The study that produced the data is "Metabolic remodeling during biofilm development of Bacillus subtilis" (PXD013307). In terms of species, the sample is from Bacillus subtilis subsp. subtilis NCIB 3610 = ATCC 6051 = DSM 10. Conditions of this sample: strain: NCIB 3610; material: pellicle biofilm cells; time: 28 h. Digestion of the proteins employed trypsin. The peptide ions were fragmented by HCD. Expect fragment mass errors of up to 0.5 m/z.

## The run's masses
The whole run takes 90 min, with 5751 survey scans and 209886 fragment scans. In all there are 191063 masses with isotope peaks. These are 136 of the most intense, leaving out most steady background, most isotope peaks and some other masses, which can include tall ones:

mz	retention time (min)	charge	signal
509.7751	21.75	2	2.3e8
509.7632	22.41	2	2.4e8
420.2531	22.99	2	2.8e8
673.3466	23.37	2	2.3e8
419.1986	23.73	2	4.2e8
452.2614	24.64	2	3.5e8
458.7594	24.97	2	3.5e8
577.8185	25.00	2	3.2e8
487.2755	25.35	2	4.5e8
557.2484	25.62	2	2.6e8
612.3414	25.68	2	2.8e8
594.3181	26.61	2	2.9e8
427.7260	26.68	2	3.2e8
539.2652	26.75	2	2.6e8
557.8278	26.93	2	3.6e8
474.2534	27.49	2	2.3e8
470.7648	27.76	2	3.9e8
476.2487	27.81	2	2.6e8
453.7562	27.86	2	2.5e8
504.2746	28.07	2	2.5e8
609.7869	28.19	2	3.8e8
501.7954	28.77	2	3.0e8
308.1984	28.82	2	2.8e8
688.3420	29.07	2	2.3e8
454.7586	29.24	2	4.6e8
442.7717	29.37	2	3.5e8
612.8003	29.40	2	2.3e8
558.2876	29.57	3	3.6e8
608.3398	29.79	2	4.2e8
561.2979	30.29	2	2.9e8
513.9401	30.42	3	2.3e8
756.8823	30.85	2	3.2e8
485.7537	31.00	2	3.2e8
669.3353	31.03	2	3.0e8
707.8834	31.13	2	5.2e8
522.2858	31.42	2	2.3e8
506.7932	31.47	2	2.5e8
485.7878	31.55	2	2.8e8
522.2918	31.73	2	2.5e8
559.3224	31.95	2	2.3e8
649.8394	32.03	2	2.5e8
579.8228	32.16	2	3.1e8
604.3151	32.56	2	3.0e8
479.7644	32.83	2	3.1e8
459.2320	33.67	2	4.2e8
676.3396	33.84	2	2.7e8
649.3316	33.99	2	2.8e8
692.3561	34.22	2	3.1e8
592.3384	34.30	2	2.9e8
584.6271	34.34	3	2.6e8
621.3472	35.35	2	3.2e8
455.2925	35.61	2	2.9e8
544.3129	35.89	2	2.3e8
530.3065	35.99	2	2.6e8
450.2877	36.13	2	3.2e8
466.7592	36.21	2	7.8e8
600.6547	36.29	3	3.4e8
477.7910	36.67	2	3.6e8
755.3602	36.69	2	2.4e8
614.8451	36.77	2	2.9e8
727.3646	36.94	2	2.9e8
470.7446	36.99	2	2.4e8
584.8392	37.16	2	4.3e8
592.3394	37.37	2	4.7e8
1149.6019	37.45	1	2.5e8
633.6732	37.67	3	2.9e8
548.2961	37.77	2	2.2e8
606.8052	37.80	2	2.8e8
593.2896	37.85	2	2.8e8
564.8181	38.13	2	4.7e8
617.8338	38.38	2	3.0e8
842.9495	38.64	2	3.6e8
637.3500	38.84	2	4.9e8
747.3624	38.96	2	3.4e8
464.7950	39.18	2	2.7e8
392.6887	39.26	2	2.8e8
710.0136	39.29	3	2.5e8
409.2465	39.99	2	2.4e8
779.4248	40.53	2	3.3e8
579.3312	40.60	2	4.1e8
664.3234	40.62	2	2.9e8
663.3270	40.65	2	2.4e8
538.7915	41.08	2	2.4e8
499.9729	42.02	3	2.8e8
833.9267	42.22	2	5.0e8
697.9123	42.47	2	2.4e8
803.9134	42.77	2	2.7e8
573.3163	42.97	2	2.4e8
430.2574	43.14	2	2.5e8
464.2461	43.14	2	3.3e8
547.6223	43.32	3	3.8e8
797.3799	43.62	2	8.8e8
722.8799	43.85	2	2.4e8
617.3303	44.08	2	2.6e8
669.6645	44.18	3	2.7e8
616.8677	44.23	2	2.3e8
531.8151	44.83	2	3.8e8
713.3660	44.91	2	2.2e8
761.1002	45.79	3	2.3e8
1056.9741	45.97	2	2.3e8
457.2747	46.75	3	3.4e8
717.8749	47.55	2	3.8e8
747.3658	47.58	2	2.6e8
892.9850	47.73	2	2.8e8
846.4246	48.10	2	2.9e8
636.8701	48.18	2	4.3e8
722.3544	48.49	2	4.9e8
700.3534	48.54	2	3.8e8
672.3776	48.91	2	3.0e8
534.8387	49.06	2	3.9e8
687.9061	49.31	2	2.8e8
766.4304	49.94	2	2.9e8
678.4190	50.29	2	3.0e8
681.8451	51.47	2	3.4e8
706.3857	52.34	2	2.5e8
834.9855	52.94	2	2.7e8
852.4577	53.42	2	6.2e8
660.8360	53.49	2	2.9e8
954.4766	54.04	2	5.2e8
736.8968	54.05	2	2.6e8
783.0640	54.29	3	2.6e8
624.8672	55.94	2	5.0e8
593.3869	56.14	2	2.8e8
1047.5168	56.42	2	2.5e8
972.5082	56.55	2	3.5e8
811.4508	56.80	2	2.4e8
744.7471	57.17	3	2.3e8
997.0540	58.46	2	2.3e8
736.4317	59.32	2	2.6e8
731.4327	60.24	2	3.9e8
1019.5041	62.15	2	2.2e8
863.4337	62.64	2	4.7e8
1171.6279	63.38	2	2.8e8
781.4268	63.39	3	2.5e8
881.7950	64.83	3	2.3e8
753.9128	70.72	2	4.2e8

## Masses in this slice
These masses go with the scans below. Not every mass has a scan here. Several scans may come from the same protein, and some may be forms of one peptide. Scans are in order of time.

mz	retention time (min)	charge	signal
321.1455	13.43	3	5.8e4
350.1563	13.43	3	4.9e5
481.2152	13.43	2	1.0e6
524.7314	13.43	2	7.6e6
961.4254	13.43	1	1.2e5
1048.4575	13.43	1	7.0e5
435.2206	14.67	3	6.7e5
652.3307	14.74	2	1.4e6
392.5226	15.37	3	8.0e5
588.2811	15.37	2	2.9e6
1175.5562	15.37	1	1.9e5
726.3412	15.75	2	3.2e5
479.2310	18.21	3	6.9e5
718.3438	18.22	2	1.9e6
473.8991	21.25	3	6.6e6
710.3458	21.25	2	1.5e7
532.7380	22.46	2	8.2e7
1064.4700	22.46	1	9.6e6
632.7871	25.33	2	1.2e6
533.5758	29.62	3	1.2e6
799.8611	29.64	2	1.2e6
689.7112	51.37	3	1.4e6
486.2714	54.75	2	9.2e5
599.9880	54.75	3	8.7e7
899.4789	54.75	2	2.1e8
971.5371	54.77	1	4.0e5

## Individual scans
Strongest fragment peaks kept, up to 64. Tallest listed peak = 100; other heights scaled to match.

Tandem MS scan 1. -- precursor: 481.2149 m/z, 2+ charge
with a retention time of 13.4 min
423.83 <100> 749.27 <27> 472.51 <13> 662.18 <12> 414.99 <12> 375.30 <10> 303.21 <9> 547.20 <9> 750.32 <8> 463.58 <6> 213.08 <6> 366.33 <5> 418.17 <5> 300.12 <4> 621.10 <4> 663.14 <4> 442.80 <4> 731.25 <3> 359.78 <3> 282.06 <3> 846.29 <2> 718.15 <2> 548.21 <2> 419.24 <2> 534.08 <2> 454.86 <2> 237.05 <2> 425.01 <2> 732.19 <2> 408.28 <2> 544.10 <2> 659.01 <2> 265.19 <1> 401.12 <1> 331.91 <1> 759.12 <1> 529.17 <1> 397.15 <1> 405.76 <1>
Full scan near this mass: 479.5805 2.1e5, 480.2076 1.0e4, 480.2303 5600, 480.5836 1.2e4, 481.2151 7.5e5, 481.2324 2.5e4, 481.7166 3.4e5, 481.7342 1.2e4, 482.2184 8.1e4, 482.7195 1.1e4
Annotated peaks: y2 = 303.21, y3 = 418.17, y4 = 547.20, y5 = 662.18, y6 = 749.27, y6²⁺ = 375.30, y7²⁺ = 423.83, b2 = 213.08, b3 = 300.12, b4 = 414.99, y6-H2O = 731.25, y6-H2O²⁺ = 366.33, b3-H2O = 282.06, y3 iso1 = 419.24, y4 iso1 = 548.21, y5 iso1 = 663.14, y6 iso1 = 750.32
Hits:
* DPSDEDRK (99%)
From: Flotillin-like protein FloA (floA, P54466)

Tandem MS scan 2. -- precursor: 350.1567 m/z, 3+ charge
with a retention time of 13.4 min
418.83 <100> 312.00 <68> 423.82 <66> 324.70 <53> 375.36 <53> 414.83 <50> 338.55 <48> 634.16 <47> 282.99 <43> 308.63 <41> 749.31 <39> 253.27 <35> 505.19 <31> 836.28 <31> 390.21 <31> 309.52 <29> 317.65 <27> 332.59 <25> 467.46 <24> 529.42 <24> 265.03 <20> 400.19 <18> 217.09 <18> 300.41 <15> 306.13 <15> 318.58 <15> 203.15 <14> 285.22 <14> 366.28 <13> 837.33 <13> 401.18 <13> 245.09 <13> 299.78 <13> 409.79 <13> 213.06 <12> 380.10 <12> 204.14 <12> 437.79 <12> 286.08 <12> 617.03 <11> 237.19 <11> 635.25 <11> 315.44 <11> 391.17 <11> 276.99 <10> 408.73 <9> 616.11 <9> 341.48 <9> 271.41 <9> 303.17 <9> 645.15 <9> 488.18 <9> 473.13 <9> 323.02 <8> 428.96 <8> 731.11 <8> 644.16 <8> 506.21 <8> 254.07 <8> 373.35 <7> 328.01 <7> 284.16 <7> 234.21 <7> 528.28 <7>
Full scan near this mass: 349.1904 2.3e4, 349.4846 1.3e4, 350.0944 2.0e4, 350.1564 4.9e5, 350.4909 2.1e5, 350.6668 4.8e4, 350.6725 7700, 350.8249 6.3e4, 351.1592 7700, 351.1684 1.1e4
Relative to scan 1, the neutral mass is about 87.03 Da heavier. The peaks in common include scan 1's b2. Shifted by that mass: scan 1's y2 to 390.21 (y3 here), y3 to 505.19 (y4 here), y4 to 634.16 (y5 here), y5 to 749.31 (y6 here), y6 to 836.28 (y7 here).
Annotated peaks: y2 = 234.21, y3 = 390.21, y4 = 505.19, y4²⁺ = 253.27, y5 = 634.16, y5²⁺ = 317.65, y6 = 749.31, y6²⁺ = 375.36, y7 = 836.28, y7²⁺ = 418.83, y8²⁺ = 467.46, y8³⁺ = 312.00, b2 = 213.06, y2-NH3 = 217.09, y4-NH3 = 488.18, y3 iso1 = 391.17, y4 iso1 = 506.21, y5 iso1 = 635.25, y7 iso1 = 837.33
Hits:
* DPSDEDRKS (99%)
From: Flotillin-like protein FloA (floA, P54466)

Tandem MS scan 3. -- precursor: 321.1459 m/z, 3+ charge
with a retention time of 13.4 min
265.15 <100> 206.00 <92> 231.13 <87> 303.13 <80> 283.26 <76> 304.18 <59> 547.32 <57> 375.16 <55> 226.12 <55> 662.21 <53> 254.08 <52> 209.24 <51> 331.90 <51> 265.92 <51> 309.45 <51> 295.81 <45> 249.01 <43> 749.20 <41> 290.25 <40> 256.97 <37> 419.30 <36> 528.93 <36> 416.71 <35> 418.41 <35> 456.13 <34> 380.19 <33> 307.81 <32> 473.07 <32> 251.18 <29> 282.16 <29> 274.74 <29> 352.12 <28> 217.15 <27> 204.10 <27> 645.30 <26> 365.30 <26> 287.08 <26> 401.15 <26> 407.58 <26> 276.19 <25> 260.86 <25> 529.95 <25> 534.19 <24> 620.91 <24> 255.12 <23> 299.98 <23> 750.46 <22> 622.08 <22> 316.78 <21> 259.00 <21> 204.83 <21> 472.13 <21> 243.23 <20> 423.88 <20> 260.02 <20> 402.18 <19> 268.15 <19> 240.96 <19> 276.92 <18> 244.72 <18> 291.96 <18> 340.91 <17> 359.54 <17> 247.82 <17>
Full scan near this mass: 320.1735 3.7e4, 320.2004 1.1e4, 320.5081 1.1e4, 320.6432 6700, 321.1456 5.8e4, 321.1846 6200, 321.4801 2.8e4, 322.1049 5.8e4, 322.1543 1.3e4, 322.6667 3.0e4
The same neutral mass as scan 1, in a different charge state and at about the same time. Recurring here: that scan's b3, y2, y3, y4, y5, y6, y6²⁺ and y7²⁺.
Annotated peaks: y2 = 303.13, y3 = 418.41, y4 = 547.32, y5 = 662.21, y5²⁺ = 331.90, y6 = 749.20, y6²⁺ = 375.16, y7²⁺ = 423.88, b3 = 299.98, y3-NH3 = 401.15
Hits:
* DPSDEDRK (99%)
From: Flotillin-like protein FloA (floA, P54466)

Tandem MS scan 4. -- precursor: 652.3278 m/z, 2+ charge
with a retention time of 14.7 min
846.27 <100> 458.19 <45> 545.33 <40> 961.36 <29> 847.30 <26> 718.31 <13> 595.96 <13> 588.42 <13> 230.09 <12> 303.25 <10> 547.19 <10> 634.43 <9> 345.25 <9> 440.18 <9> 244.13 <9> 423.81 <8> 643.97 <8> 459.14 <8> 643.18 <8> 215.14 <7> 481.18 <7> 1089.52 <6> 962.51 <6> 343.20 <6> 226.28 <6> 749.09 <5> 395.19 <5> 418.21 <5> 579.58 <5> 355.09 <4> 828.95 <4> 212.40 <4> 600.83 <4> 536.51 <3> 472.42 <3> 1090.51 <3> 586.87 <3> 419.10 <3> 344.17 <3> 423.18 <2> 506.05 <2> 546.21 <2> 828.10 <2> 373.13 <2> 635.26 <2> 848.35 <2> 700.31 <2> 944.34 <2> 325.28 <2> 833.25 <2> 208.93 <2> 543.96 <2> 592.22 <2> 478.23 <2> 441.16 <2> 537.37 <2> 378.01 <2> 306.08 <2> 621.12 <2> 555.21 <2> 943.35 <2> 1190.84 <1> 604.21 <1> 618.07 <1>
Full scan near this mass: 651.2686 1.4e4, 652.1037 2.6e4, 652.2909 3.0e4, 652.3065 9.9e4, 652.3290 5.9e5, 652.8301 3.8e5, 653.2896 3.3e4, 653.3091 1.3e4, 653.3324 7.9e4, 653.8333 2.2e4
Relative to scan 3, this peptide measures about 342.23 Da heavier. Recurring here: scan 3's y2, y3, y4 and y7²⁺.
Annotated peaks: y2 = 303.25, y3 = 418.21, y4 = 547.19, y7 = 846.27, y7²⁺ = 423.81, y8 = 961.36, y8²⁺ = 481.18, y9 = 1089.52, y9²⁺ = 545.33, y10²⁺ = 595.96, b2 = 215.14, b3 = 343.20, b4 = 458.19, y8-H2O = 943.35, y8-NH3 = 944.34, b3-H2O = 325.28, b4-H2O = 440.18, b4 iso1 = 459.14, y7 iso1 = 847.30, y8 iso1 = 962.51, y9 iso1 = 1090.51
Hits:
* LTKDPSDEDRK (99%)
From: Flotillin-like protein FloA (floA, P54466)

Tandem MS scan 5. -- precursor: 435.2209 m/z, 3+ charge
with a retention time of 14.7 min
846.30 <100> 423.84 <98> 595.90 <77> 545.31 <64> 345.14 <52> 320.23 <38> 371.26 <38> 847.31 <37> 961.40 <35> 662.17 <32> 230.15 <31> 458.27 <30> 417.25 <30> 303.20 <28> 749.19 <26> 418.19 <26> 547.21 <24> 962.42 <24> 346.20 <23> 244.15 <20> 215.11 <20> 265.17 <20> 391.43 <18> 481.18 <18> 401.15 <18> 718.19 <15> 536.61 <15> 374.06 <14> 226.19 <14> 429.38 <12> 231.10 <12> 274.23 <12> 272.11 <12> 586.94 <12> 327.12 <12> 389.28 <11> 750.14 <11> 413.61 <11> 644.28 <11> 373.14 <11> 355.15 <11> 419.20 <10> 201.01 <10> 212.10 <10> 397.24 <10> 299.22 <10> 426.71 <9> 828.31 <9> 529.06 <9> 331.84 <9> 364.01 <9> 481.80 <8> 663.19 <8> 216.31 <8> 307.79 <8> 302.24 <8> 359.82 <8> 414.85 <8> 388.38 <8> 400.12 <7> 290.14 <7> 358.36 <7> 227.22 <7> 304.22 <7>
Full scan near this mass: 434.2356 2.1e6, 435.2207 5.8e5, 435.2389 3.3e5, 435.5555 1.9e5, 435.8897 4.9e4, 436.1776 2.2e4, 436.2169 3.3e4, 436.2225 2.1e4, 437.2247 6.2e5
Same neutral mass as scan 4, in a different charge state and at about the same time. Recurring here: scan 4's y3, y4, y7, y7²⁺, y8, y8²⁺, y9²⁺ and y10²⁺.
Annotated peaks: y2 = 303.20, y3 = 418.19, y4 = 547.21, y4²⁺ = 274.23, y5 = 662.17, y5²⁺ = 331.84, y7 = 846.30, y7²⁺ = 423.84, y8 = 961.40, y8²⁺ = 481.18, y9²⁺ = 545.31, y10²⁺ = 595.90, b2 = 215.11, b4 = 458.27, y3-H2O = 400.12, y3-NH3 = 401.15, p-H2O³⁺ = 429.38, y5 iso1 = 663.19, y7 iso1 = 847.31, y8 iso1 = 962.42
Hits:
* LTKDPSDEDRK (99%)
From: Flotillin-like protein FloA (floA, P54466)

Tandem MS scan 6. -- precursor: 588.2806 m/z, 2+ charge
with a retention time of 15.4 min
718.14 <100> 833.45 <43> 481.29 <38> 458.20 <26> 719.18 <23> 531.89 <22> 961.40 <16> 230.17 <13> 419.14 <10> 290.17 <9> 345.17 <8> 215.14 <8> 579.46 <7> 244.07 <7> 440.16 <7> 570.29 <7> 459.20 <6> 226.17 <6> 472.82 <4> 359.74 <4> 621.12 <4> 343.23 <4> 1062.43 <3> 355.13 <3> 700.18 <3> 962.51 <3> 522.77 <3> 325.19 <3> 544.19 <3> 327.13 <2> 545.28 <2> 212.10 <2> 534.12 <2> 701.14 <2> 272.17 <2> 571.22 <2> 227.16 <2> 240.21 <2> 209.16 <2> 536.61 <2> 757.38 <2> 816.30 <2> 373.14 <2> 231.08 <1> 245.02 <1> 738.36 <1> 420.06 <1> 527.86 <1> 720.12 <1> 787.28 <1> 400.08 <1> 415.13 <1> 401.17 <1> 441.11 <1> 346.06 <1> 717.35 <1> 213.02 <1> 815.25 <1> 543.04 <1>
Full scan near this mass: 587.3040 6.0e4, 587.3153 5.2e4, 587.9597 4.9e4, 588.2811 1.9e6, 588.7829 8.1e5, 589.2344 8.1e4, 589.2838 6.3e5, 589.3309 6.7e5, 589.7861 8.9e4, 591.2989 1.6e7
Compared with scan 5, this peptide measures about 128.09 Da lighter. Shared peaks include scan 5's b2 and b4. Shifted by that mass, divided by the ion's charge: scan 5's y3 to 290.17 (y2 here), y4 to 419.14 (y3 here), y5 to 534.12 (y4 here), y7 to 718.14 (y6 here), y7²⁺ to 359.74 (y6²⁺ here).
Annotated peaks: y2 = 290.17, y3 = 419.14, y4 = 534.12, y5 = 621.12, y6 = 718.14, y6²⁺ = 359.74, y7 = 833.45, y8 = 961.40, y8²⁺ = 481.29, y9 = 1062.43, y9²⁺ = 531.89, b2 = 215.14, b3 = 343.23, b4 = 458.20, b7 = 757.38, y2-H2O = 272.17, y6-H2O = 700.18, y9-H2O²⁺ = 522.77, b3-H2O = 325.19, b4-H2O = 440.16, p-H2O²⁺ = 579.46, y3 iso1 = 420.06, b4 iso1 = 459.20, y6 iso1 = 719.18, y8 iso1 = 962.51
Hits:
* LTKDPSDEDR (99%)
From: Flotillin-like protein FloA (floA, P54466)

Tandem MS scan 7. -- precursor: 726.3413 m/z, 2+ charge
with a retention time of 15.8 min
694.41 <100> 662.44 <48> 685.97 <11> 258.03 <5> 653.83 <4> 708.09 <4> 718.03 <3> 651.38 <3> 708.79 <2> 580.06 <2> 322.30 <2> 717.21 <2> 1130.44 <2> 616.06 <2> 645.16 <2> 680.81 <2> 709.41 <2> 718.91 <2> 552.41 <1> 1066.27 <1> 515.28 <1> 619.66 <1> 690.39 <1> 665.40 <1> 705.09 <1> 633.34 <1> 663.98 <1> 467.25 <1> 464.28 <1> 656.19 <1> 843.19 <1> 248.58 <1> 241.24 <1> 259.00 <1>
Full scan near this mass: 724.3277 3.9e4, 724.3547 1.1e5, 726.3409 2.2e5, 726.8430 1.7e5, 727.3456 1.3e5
Annotated peaks: y2 = 322.30, y5 = 708.09
Hits:
* RAM(+15.99)AVAQEQEM(+15.99)R (90%)
From: Flotillin-like protein FloA (floA, P54466)

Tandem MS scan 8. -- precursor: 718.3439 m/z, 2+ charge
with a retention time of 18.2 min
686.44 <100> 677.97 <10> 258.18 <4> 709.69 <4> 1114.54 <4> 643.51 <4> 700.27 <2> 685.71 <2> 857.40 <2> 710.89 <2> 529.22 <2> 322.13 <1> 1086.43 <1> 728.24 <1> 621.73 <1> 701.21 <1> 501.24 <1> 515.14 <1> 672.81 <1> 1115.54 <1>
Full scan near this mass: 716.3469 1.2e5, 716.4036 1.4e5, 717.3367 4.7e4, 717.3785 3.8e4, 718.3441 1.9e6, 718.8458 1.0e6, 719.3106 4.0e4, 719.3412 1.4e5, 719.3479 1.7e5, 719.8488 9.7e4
Annotated peaks: y2 = 322.13, b8 = 857.40, b10 = 1114.54, a7 = 700.27, b10 iso1 = 1115.54
Hits:
* RAMAVAQEQEM(+15.99)R (90%)
From: Flotillin-like protein FloA (floA, P54466)

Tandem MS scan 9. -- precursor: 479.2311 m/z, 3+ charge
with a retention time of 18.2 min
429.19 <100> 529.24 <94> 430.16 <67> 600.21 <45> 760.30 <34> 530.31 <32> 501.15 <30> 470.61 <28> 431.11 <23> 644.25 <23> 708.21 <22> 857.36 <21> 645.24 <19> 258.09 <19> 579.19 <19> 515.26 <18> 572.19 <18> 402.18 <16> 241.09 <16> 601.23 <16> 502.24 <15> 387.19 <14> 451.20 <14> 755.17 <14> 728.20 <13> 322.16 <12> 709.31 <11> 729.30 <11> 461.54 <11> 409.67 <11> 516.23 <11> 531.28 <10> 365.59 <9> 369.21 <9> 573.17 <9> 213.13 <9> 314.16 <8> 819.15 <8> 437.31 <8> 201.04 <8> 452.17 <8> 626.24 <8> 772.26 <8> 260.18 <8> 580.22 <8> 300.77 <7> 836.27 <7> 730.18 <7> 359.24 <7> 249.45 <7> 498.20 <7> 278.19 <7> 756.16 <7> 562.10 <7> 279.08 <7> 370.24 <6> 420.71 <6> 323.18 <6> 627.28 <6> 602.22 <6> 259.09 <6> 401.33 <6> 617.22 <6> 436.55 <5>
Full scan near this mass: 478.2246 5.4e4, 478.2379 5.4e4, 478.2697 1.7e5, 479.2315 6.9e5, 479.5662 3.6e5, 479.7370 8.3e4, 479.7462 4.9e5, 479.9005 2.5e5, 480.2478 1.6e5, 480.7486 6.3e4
Annotated peaks: y2 = 322.16, y3 = 451.20, y4 = 579.19, y5 = 708.21, y6 = 836.27, b3 = 359.24, b5 = 529.24, b6 = 600.21, b6²⁺ = 300.77, b7 = 728.20, b8 = 857.36, b8²⁺ = 429.19, a4 = 402.18, b5 iso1 = 530.31, y4 iso1 = 580.22, b6 iso1 = 601.23, y5 iso1 = 709.31
Hits:
* RAMAVAQEQEM(+15.99)R (99%)
From: Flotillin-like protein FloA (floA, P54466)

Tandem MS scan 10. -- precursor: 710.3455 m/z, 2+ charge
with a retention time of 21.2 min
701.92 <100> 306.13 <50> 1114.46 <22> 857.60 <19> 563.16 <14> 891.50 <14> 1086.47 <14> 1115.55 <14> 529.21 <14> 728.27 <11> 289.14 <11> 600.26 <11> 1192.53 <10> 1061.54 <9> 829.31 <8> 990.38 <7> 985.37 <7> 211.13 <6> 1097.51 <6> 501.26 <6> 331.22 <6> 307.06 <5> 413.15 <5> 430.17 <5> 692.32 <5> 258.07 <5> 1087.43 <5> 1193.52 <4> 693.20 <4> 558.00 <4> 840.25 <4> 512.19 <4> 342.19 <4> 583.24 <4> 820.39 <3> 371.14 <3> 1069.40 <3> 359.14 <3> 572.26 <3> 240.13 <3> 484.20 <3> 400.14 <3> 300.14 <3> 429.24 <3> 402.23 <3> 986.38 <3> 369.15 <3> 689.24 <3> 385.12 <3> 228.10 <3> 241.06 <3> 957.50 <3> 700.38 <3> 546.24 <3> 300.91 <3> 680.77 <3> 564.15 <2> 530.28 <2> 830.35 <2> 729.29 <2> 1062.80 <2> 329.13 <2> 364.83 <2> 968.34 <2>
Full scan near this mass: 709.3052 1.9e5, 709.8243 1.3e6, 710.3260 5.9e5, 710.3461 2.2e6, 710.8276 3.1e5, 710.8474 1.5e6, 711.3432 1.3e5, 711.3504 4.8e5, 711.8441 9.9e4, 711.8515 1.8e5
Relative to scan 9, this peptide measures about 16.00 Da lighter. Shared peaks include scan 9's b3, b5, b6 and b7. Shifted by that mass: that scan's y2 to 306.13, y4 to 563.16, y5 to 692.32, y6 to 820.39.
Annotated peaks: y2 = 306.13, y4 = 563.16, y5 = 692.32, y6 = 820.39, y7 = 891.50, y8 = 990.38, y9 = 1061.54, y10 = 1192.53, b2 = 228.10, b3 = 359.14, b4 = 430.17, b5 = 529.21, b6 = 600.26, b7 = 728.27, b9 = 985.37, b10 = 1114.46, y2-NH3 = 289.14, y4-NH3 = 546.24, b2-NH3 = 211.13, b3-NH3 = 342.19, b4-NH3 = 413.15, b5-NH3 = 512.19, b6-NH3 = 583.24, b8-NH3 = 840.25, b9-NH3 = 968.34, b10-NH3 = 1097.51, a3 = 331.22, a5 = 501.26, a6 = 572.26, a7 = 700.38, a8 = 829.31, a10 = 1086.47, b5 iso1 = 530.28, y4 iso1 = 564.15, b7 iso1 = 729.29, b9 iso1 = 986.38, b10 iso1 = 1115.55, y10 iso1 = 1193.52
Hits:
* RAMAVAQEQEMR (99%)
From: Flotillin-like protein FloA (floA, P54466)

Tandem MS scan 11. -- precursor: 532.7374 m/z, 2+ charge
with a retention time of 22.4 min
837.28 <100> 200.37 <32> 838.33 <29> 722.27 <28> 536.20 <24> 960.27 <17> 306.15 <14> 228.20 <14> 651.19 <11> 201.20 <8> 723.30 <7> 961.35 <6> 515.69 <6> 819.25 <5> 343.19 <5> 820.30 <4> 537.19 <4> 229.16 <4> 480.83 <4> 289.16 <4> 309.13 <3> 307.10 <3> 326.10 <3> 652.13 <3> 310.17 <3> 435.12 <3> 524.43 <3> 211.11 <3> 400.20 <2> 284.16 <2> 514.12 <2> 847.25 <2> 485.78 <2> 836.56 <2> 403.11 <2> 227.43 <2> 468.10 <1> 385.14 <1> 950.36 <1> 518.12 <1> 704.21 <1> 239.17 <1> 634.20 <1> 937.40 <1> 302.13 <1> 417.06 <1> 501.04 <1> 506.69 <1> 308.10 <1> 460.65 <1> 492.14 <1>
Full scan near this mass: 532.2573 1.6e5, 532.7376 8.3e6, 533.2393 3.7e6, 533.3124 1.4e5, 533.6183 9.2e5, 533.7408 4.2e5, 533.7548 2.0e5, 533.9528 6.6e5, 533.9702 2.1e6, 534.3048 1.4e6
Annotated peaks: y2 = 306.15, y3 = 435.12, y4 = 536.20, y5 = 651.19, y6 = 722.27, y7 = 837.28, b2 = 228.20, b3 = 343.19, y2-NH3 = 289.16, y7-H2O = 819.25, b2-NH3 = 211.11, b3-NH3 = 326.10, y4 iso1 = 537.19, y5 iso1 = 652.13, y6 iso1 = 723.30, y7 iso1 = 838.33
Hits:
* NIDADTEMR (99%)
From: Flotillin-like protein FloA (floA, P54466)

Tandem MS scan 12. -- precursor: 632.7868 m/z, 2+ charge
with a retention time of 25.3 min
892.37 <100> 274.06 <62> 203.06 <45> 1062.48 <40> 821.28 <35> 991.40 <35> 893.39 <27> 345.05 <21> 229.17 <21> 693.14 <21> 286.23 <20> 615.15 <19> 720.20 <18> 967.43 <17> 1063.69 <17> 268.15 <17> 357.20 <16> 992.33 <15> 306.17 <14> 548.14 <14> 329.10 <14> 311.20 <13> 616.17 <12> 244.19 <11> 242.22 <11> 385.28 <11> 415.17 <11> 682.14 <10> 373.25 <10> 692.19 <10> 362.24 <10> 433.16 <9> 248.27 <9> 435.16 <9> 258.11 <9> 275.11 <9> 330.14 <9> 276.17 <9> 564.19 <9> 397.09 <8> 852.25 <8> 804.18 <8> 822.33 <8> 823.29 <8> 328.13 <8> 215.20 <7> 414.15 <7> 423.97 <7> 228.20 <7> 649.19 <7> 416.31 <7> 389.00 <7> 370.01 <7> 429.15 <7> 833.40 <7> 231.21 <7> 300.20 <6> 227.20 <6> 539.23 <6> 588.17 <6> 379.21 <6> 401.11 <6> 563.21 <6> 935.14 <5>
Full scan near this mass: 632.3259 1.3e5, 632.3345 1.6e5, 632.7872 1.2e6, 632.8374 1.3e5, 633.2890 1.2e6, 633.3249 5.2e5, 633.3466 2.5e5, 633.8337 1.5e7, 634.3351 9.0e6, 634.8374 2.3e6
Annotated peaks: y2 = 306.17, y3 = 435.16, y4 = 564.19, y5 = 693.14, y6 = 821.28, y7 = 892.37, y8 = 991.40, y9 = 1062.48, b2 = 203.06, b3 = 274.06, b4 = 373.25, y6 iso1 = 822.33, y7 iso1 = 893.39, y8 iso1 = 992.33
Hits:
* AMAVAQEQ(+0.98)EMR (75%)
* AMAVAQ(+0.98)EQEMR (20%)
The site of the modification is ambiguous.
From: Flotillin-like protein FloA (floA, P54466)

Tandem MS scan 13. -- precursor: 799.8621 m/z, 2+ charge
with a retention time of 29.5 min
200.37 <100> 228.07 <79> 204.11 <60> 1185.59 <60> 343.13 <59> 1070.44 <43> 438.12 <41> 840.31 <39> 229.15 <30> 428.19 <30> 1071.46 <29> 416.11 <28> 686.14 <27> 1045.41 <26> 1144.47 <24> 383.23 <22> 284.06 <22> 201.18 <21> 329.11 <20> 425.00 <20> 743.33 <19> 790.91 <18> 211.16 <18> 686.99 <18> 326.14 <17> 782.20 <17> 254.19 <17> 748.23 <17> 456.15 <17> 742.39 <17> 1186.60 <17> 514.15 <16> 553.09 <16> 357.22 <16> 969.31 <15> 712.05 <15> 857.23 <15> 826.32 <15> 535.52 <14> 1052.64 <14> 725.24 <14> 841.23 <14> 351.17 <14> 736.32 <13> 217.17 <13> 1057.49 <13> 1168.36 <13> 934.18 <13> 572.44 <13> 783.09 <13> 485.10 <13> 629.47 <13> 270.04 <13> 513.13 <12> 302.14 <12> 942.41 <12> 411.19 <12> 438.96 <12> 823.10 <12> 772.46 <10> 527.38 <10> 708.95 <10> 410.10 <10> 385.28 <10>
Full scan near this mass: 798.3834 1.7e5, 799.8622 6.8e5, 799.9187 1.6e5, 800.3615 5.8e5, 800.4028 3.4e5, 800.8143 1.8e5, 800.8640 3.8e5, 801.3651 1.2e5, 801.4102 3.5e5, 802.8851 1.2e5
Compared with scan 11, the neutral mass is about 534.25 Da heavier. The peaks in common include scan 11's b2 and b3. Shifted by that mass: scan 11's y2 to 840.31 (y7 here), y3 to 969.31 (y8 here), y4 to 1070.44 (y9 here), y5 to 1185.59 (y10 here).
Annotated peaks: y2 = 204.11, y3 = 351.17, y4 = 438.12, y5 = 553.09, y7 = 840.31, y8 = 969.31, y9 = 1070.44, y10 = 1185.59, b2 = 228.07, b3 = 343.13, b2-NH3 = 211.16, b3-NH3 = 326.14, b10-NH3 = 1144.47, p-H2O²⁺ = 790.91, y4 iso1 = 438.96, y7 iso1 = 841.23, y9 iso1 = 1071.46, y10 iso1 = 1186.60
Hits:
* NIDADTEMRDSFGK (99%)
From: Flotillin-like protein FloA (floA, P54466)

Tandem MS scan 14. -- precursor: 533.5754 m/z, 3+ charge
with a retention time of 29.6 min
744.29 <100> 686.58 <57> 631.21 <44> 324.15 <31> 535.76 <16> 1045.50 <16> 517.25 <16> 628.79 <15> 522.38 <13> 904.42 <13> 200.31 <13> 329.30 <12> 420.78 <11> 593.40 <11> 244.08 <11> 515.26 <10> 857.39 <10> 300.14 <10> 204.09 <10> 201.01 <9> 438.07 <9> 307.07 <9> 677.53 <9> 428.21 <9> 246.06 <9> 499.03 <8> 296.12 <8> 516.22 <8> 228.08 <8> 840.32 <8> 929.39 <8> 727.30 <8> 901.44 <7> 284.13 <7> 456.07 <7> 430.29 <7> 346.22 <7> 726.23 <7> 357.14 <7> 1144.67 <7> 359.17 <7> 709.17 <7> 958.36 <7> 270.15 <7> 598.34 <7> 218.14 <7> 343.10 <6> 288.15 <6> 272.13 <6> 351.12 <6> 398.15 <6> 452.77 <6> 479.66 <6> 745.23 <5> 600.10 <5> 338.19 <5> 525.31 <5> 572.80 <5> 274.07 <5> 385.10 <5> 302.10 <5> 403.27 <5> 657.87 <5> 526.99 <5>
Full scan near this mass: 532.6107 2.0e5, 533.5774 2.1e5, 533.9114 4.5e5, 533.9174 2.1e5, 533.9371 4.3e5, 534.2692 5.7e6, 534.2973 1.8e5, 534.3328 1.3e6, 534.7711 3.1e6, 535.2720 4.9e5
The same neutral mass as scan 13, at another charge and at about the same time. The peaks in common include that scan's b2, b3, y2, y3, y4 and y7.
Annotated peaks: y2 = 204.09, y3 = 351.12, y4 = 438.07, y7 = 840.32, y7²⁺ = 420.78, y8³⁺ = 324.15, y9²⁺ = 535.76, y10²⁺ = 593.40, y11²⁺ = 628.79, y12²⁺ = 686.58, b2 = 228.08, b3 = 343.10, y12-H2O²⁺ = 677.53
Hits:
* NIDADTEMRDSFGK (99%)
From: Flotillin-like protein FloA (floA, P54466)

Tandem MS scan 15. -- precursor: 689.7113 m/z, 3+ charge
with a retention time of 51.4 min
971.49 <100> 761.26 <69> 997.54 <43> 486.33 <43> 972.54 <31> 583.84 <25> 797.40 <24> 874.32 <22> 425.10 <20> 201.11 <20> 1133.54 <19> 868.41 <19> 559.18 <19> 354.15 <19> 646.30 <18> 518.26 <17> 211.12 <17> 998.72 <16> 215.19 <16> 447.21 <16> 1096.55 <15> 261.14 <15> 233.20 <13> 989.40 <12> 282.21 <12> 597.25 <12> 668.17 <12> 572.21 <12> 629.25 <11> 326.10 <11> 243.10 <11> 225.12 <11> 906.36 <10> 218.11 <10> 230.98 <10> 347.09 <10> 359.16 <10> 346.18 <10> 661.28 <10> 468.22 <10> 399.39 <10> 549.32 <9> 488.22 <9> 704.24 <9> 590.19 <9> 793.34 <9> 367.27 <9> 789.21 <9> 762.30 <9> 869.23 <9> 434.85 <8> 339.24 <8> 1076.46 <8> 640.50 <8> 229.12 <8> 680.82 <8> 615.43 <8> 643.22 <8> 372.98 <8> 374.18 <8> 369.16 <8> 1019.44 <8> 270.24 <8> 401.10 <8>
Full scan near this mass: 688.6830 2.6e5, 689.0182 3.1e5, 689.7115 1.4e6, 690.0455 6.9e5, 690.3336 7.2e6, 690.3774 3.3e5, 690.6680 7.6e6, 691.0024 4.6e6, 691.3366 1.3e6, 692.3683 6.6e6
Annotated peaks: y3 = 359.16, y4 = 488.22, y5 = 559.18, y7 = 761.26, y8 = 874.32, y9 = 971.49, y9²⁺ = 486.33, b3 = 369.16, b4 = 468.22, b7 = 797.40, b7²⁺ = 399.39, b8 = 868.41, b8²⁺ = 434.85, b9 = 997.54, b10 = 1096.55, b5 or b11²⁺ = 597.25, y7 iso1 = 762.30, b8 iso1 = 869.23, y9 iso1 = 972.54
Hits:
* AK(+70.04)VVEAEAEVPLAMAEALR (80%)
* something unlisted (20%)
From: Flotillin-like protein FloA (floA, P54466), if the peptide is right

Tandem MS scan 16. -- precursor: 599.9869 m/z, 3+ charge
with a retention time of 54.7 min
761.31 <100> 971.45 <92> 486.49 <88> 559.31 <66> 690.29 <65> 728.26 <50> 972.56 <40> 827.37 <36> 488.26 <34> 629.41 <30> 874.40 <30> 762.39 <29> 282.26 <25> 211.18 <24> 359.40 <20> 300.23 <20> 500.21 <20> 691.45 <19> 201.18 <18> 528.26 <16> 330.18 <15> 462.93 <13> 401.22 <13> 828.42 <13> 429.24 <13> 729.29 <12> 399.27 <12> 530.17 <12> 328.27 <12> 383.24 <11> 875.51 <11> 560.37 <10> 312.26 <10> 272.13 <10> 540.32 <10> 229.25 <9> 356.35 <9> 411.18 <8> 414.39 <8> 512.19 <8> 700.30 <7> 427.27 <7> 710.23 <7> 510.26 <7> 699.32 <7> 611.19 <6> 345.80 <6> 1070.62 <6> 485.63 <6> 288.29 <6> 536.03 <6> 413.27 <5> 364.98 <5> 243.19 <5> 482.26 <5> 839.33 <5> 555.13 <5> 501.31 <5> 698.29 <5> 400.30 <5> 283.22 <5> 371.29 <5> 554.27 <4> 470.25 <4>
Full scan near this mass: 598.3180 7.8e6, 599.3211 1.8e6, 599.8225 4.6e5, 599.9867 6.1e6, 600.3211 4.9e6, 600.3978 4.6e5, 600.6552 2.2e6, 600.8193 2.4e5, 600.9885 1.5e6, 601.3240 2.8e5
Annotated peaks: y2 = 288.29, y4 = 488.26, y5 = 559.31, y6 = 690.29, y6²⁺ = 345.80, y7 = 761.31, y8 = 874.40, y9 = 971.45, y9²⁺ = 486.49, y10 = 1070.62, y10²⁺ = 536.03, b3 = 328.27, b4 = 399.27, b5 = 528.26, b7 = 728.26, b8 = 827.37, b8²⁺ = 414.39, b9²⁺ = 462.93, y4-H2O = 470.25, b7-H2O = 710.23, a5 = 500.21, a3 or b6²⁺ = 300.23, b4 iso1 = 400.30, y5 iso1 = 560.37, y6 iso1 = 691.45, b7 iso1 = 729.29, y7 iso1 = 762.39, b8 iso1 = 828.42, y8 iso1 = 875.51, y9 iso1 = 972.56
Hits:
* VVEAEAEVPLAMAEALR (99%)
From: Flotillin-like protein FloA (floA, P54466)

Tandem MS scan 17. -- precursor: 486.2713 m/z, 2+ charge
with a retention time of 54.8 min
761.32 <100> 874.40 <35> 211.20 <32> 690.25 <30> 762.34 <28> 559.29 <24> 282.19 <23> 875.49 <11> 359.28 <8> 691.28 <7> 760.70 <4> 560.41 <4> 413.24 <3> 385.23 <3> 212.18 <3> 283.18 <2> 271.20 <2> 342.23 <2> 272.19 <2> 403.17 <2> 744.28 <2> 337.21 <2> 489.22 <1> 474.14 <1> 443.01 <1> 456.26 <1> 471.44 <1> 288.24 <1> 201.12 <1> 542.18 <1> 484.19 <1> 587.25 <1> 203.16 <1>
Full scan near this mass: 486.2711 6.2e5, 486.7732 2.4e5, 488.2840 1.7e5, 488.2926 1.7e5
Compared with scan 16, the neutral mass is about 826.41 Da lighter. The two peak together, so the shorter may have broken off the longer in the ion source. Shared peaks include scan 16's y5, y6, y7 and y8.
Annotated peaks: y3 = 359.28, y5 = 559.29, y6 = 690.25, y7 = 761.32, y8 = 874.40, b2 = 211.20, b3 = 282.19, b4 = 413.24, y3-NH3 = 342.23, a4 = 385.23, y5 iso1 = 560.41, y6 iso1 = 691.28, y7 iso1 = 762.34, y8 iso1 = 875.49
Hits:
* PLAMAEALR (99%)
From: Flotillin-like protein FloA (floA, P54466)

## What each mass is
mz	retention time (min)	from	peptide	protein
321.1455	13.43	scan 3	DPSDEDRK	floA
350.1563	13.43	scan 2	DPSDEDRKS	floA
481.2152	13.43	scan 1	DPSDEDRK	floA
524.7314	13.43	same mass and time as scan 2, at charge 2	DPSDEDRKS	floA
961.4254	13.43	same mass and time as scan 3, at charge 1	DPSDEDRK	floA
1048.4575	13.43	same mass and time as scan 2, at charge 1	DPSDEDRKS	floA
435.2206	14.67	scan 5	LTKDPSDEDRK	floA
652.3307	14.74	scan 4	LTKDPSDEDRK	floA
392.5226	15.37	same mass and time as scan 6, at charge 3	LTKDPSDEDR	floA
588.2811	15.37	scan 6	LTKDPSDEDR	floA
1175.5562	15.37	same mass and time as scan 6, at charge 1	LTKDPSDEDR	floA
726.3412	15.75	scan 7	RAM(+15.99)AVAQEQEM(+15.99)R	floA
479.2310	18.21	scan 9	RAMAVAQEQEM(+15.99)R	floA
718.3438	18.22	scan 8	RAMAVAQEQEM(+15.99)R	floA
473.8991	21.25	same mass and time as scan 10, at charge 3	RAMAVAQEQEMR	floA
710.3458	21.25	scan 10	RAMAVAQEQEMR	floA
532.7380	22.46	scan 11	NIDADTEMR	floA
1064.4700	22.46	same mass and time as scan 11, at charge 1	NIDADTEMR	floA
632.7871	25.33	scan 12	AMAVAQEQ(+0.98)EMR (site uncertain)	floA
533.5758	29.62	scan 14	NIDADTEMRDSFGK	floA
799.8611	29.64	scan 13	NIDADTEMRDSFGK	floA
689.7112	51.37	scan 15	AK(+70.04)VVEAEAEVPLAMAEALR (uncertain)	floA, if the peptide is right
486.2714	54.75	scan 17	PLAMAEALR	floA
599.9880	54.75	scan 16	VVEAEAEVPLAMAEALR	floA
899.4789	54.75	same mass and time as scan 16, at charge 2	VVEAEAEVPLAMAEALR	floA
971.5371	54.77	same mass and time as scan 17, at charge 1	PLAMAEALR	floA

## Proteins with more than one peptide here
- Scans 1, 2, 3, 4, 5, 6, 7, 8, 9, 10, 11, 12, 13, 14, 16 and 17: 10 peptides of Flotillin-like protein FloA (floA, P54466). These scans cover residues 255-266, 276-292 and 306-331 of its 331 residues. Scan 15 may belong here too.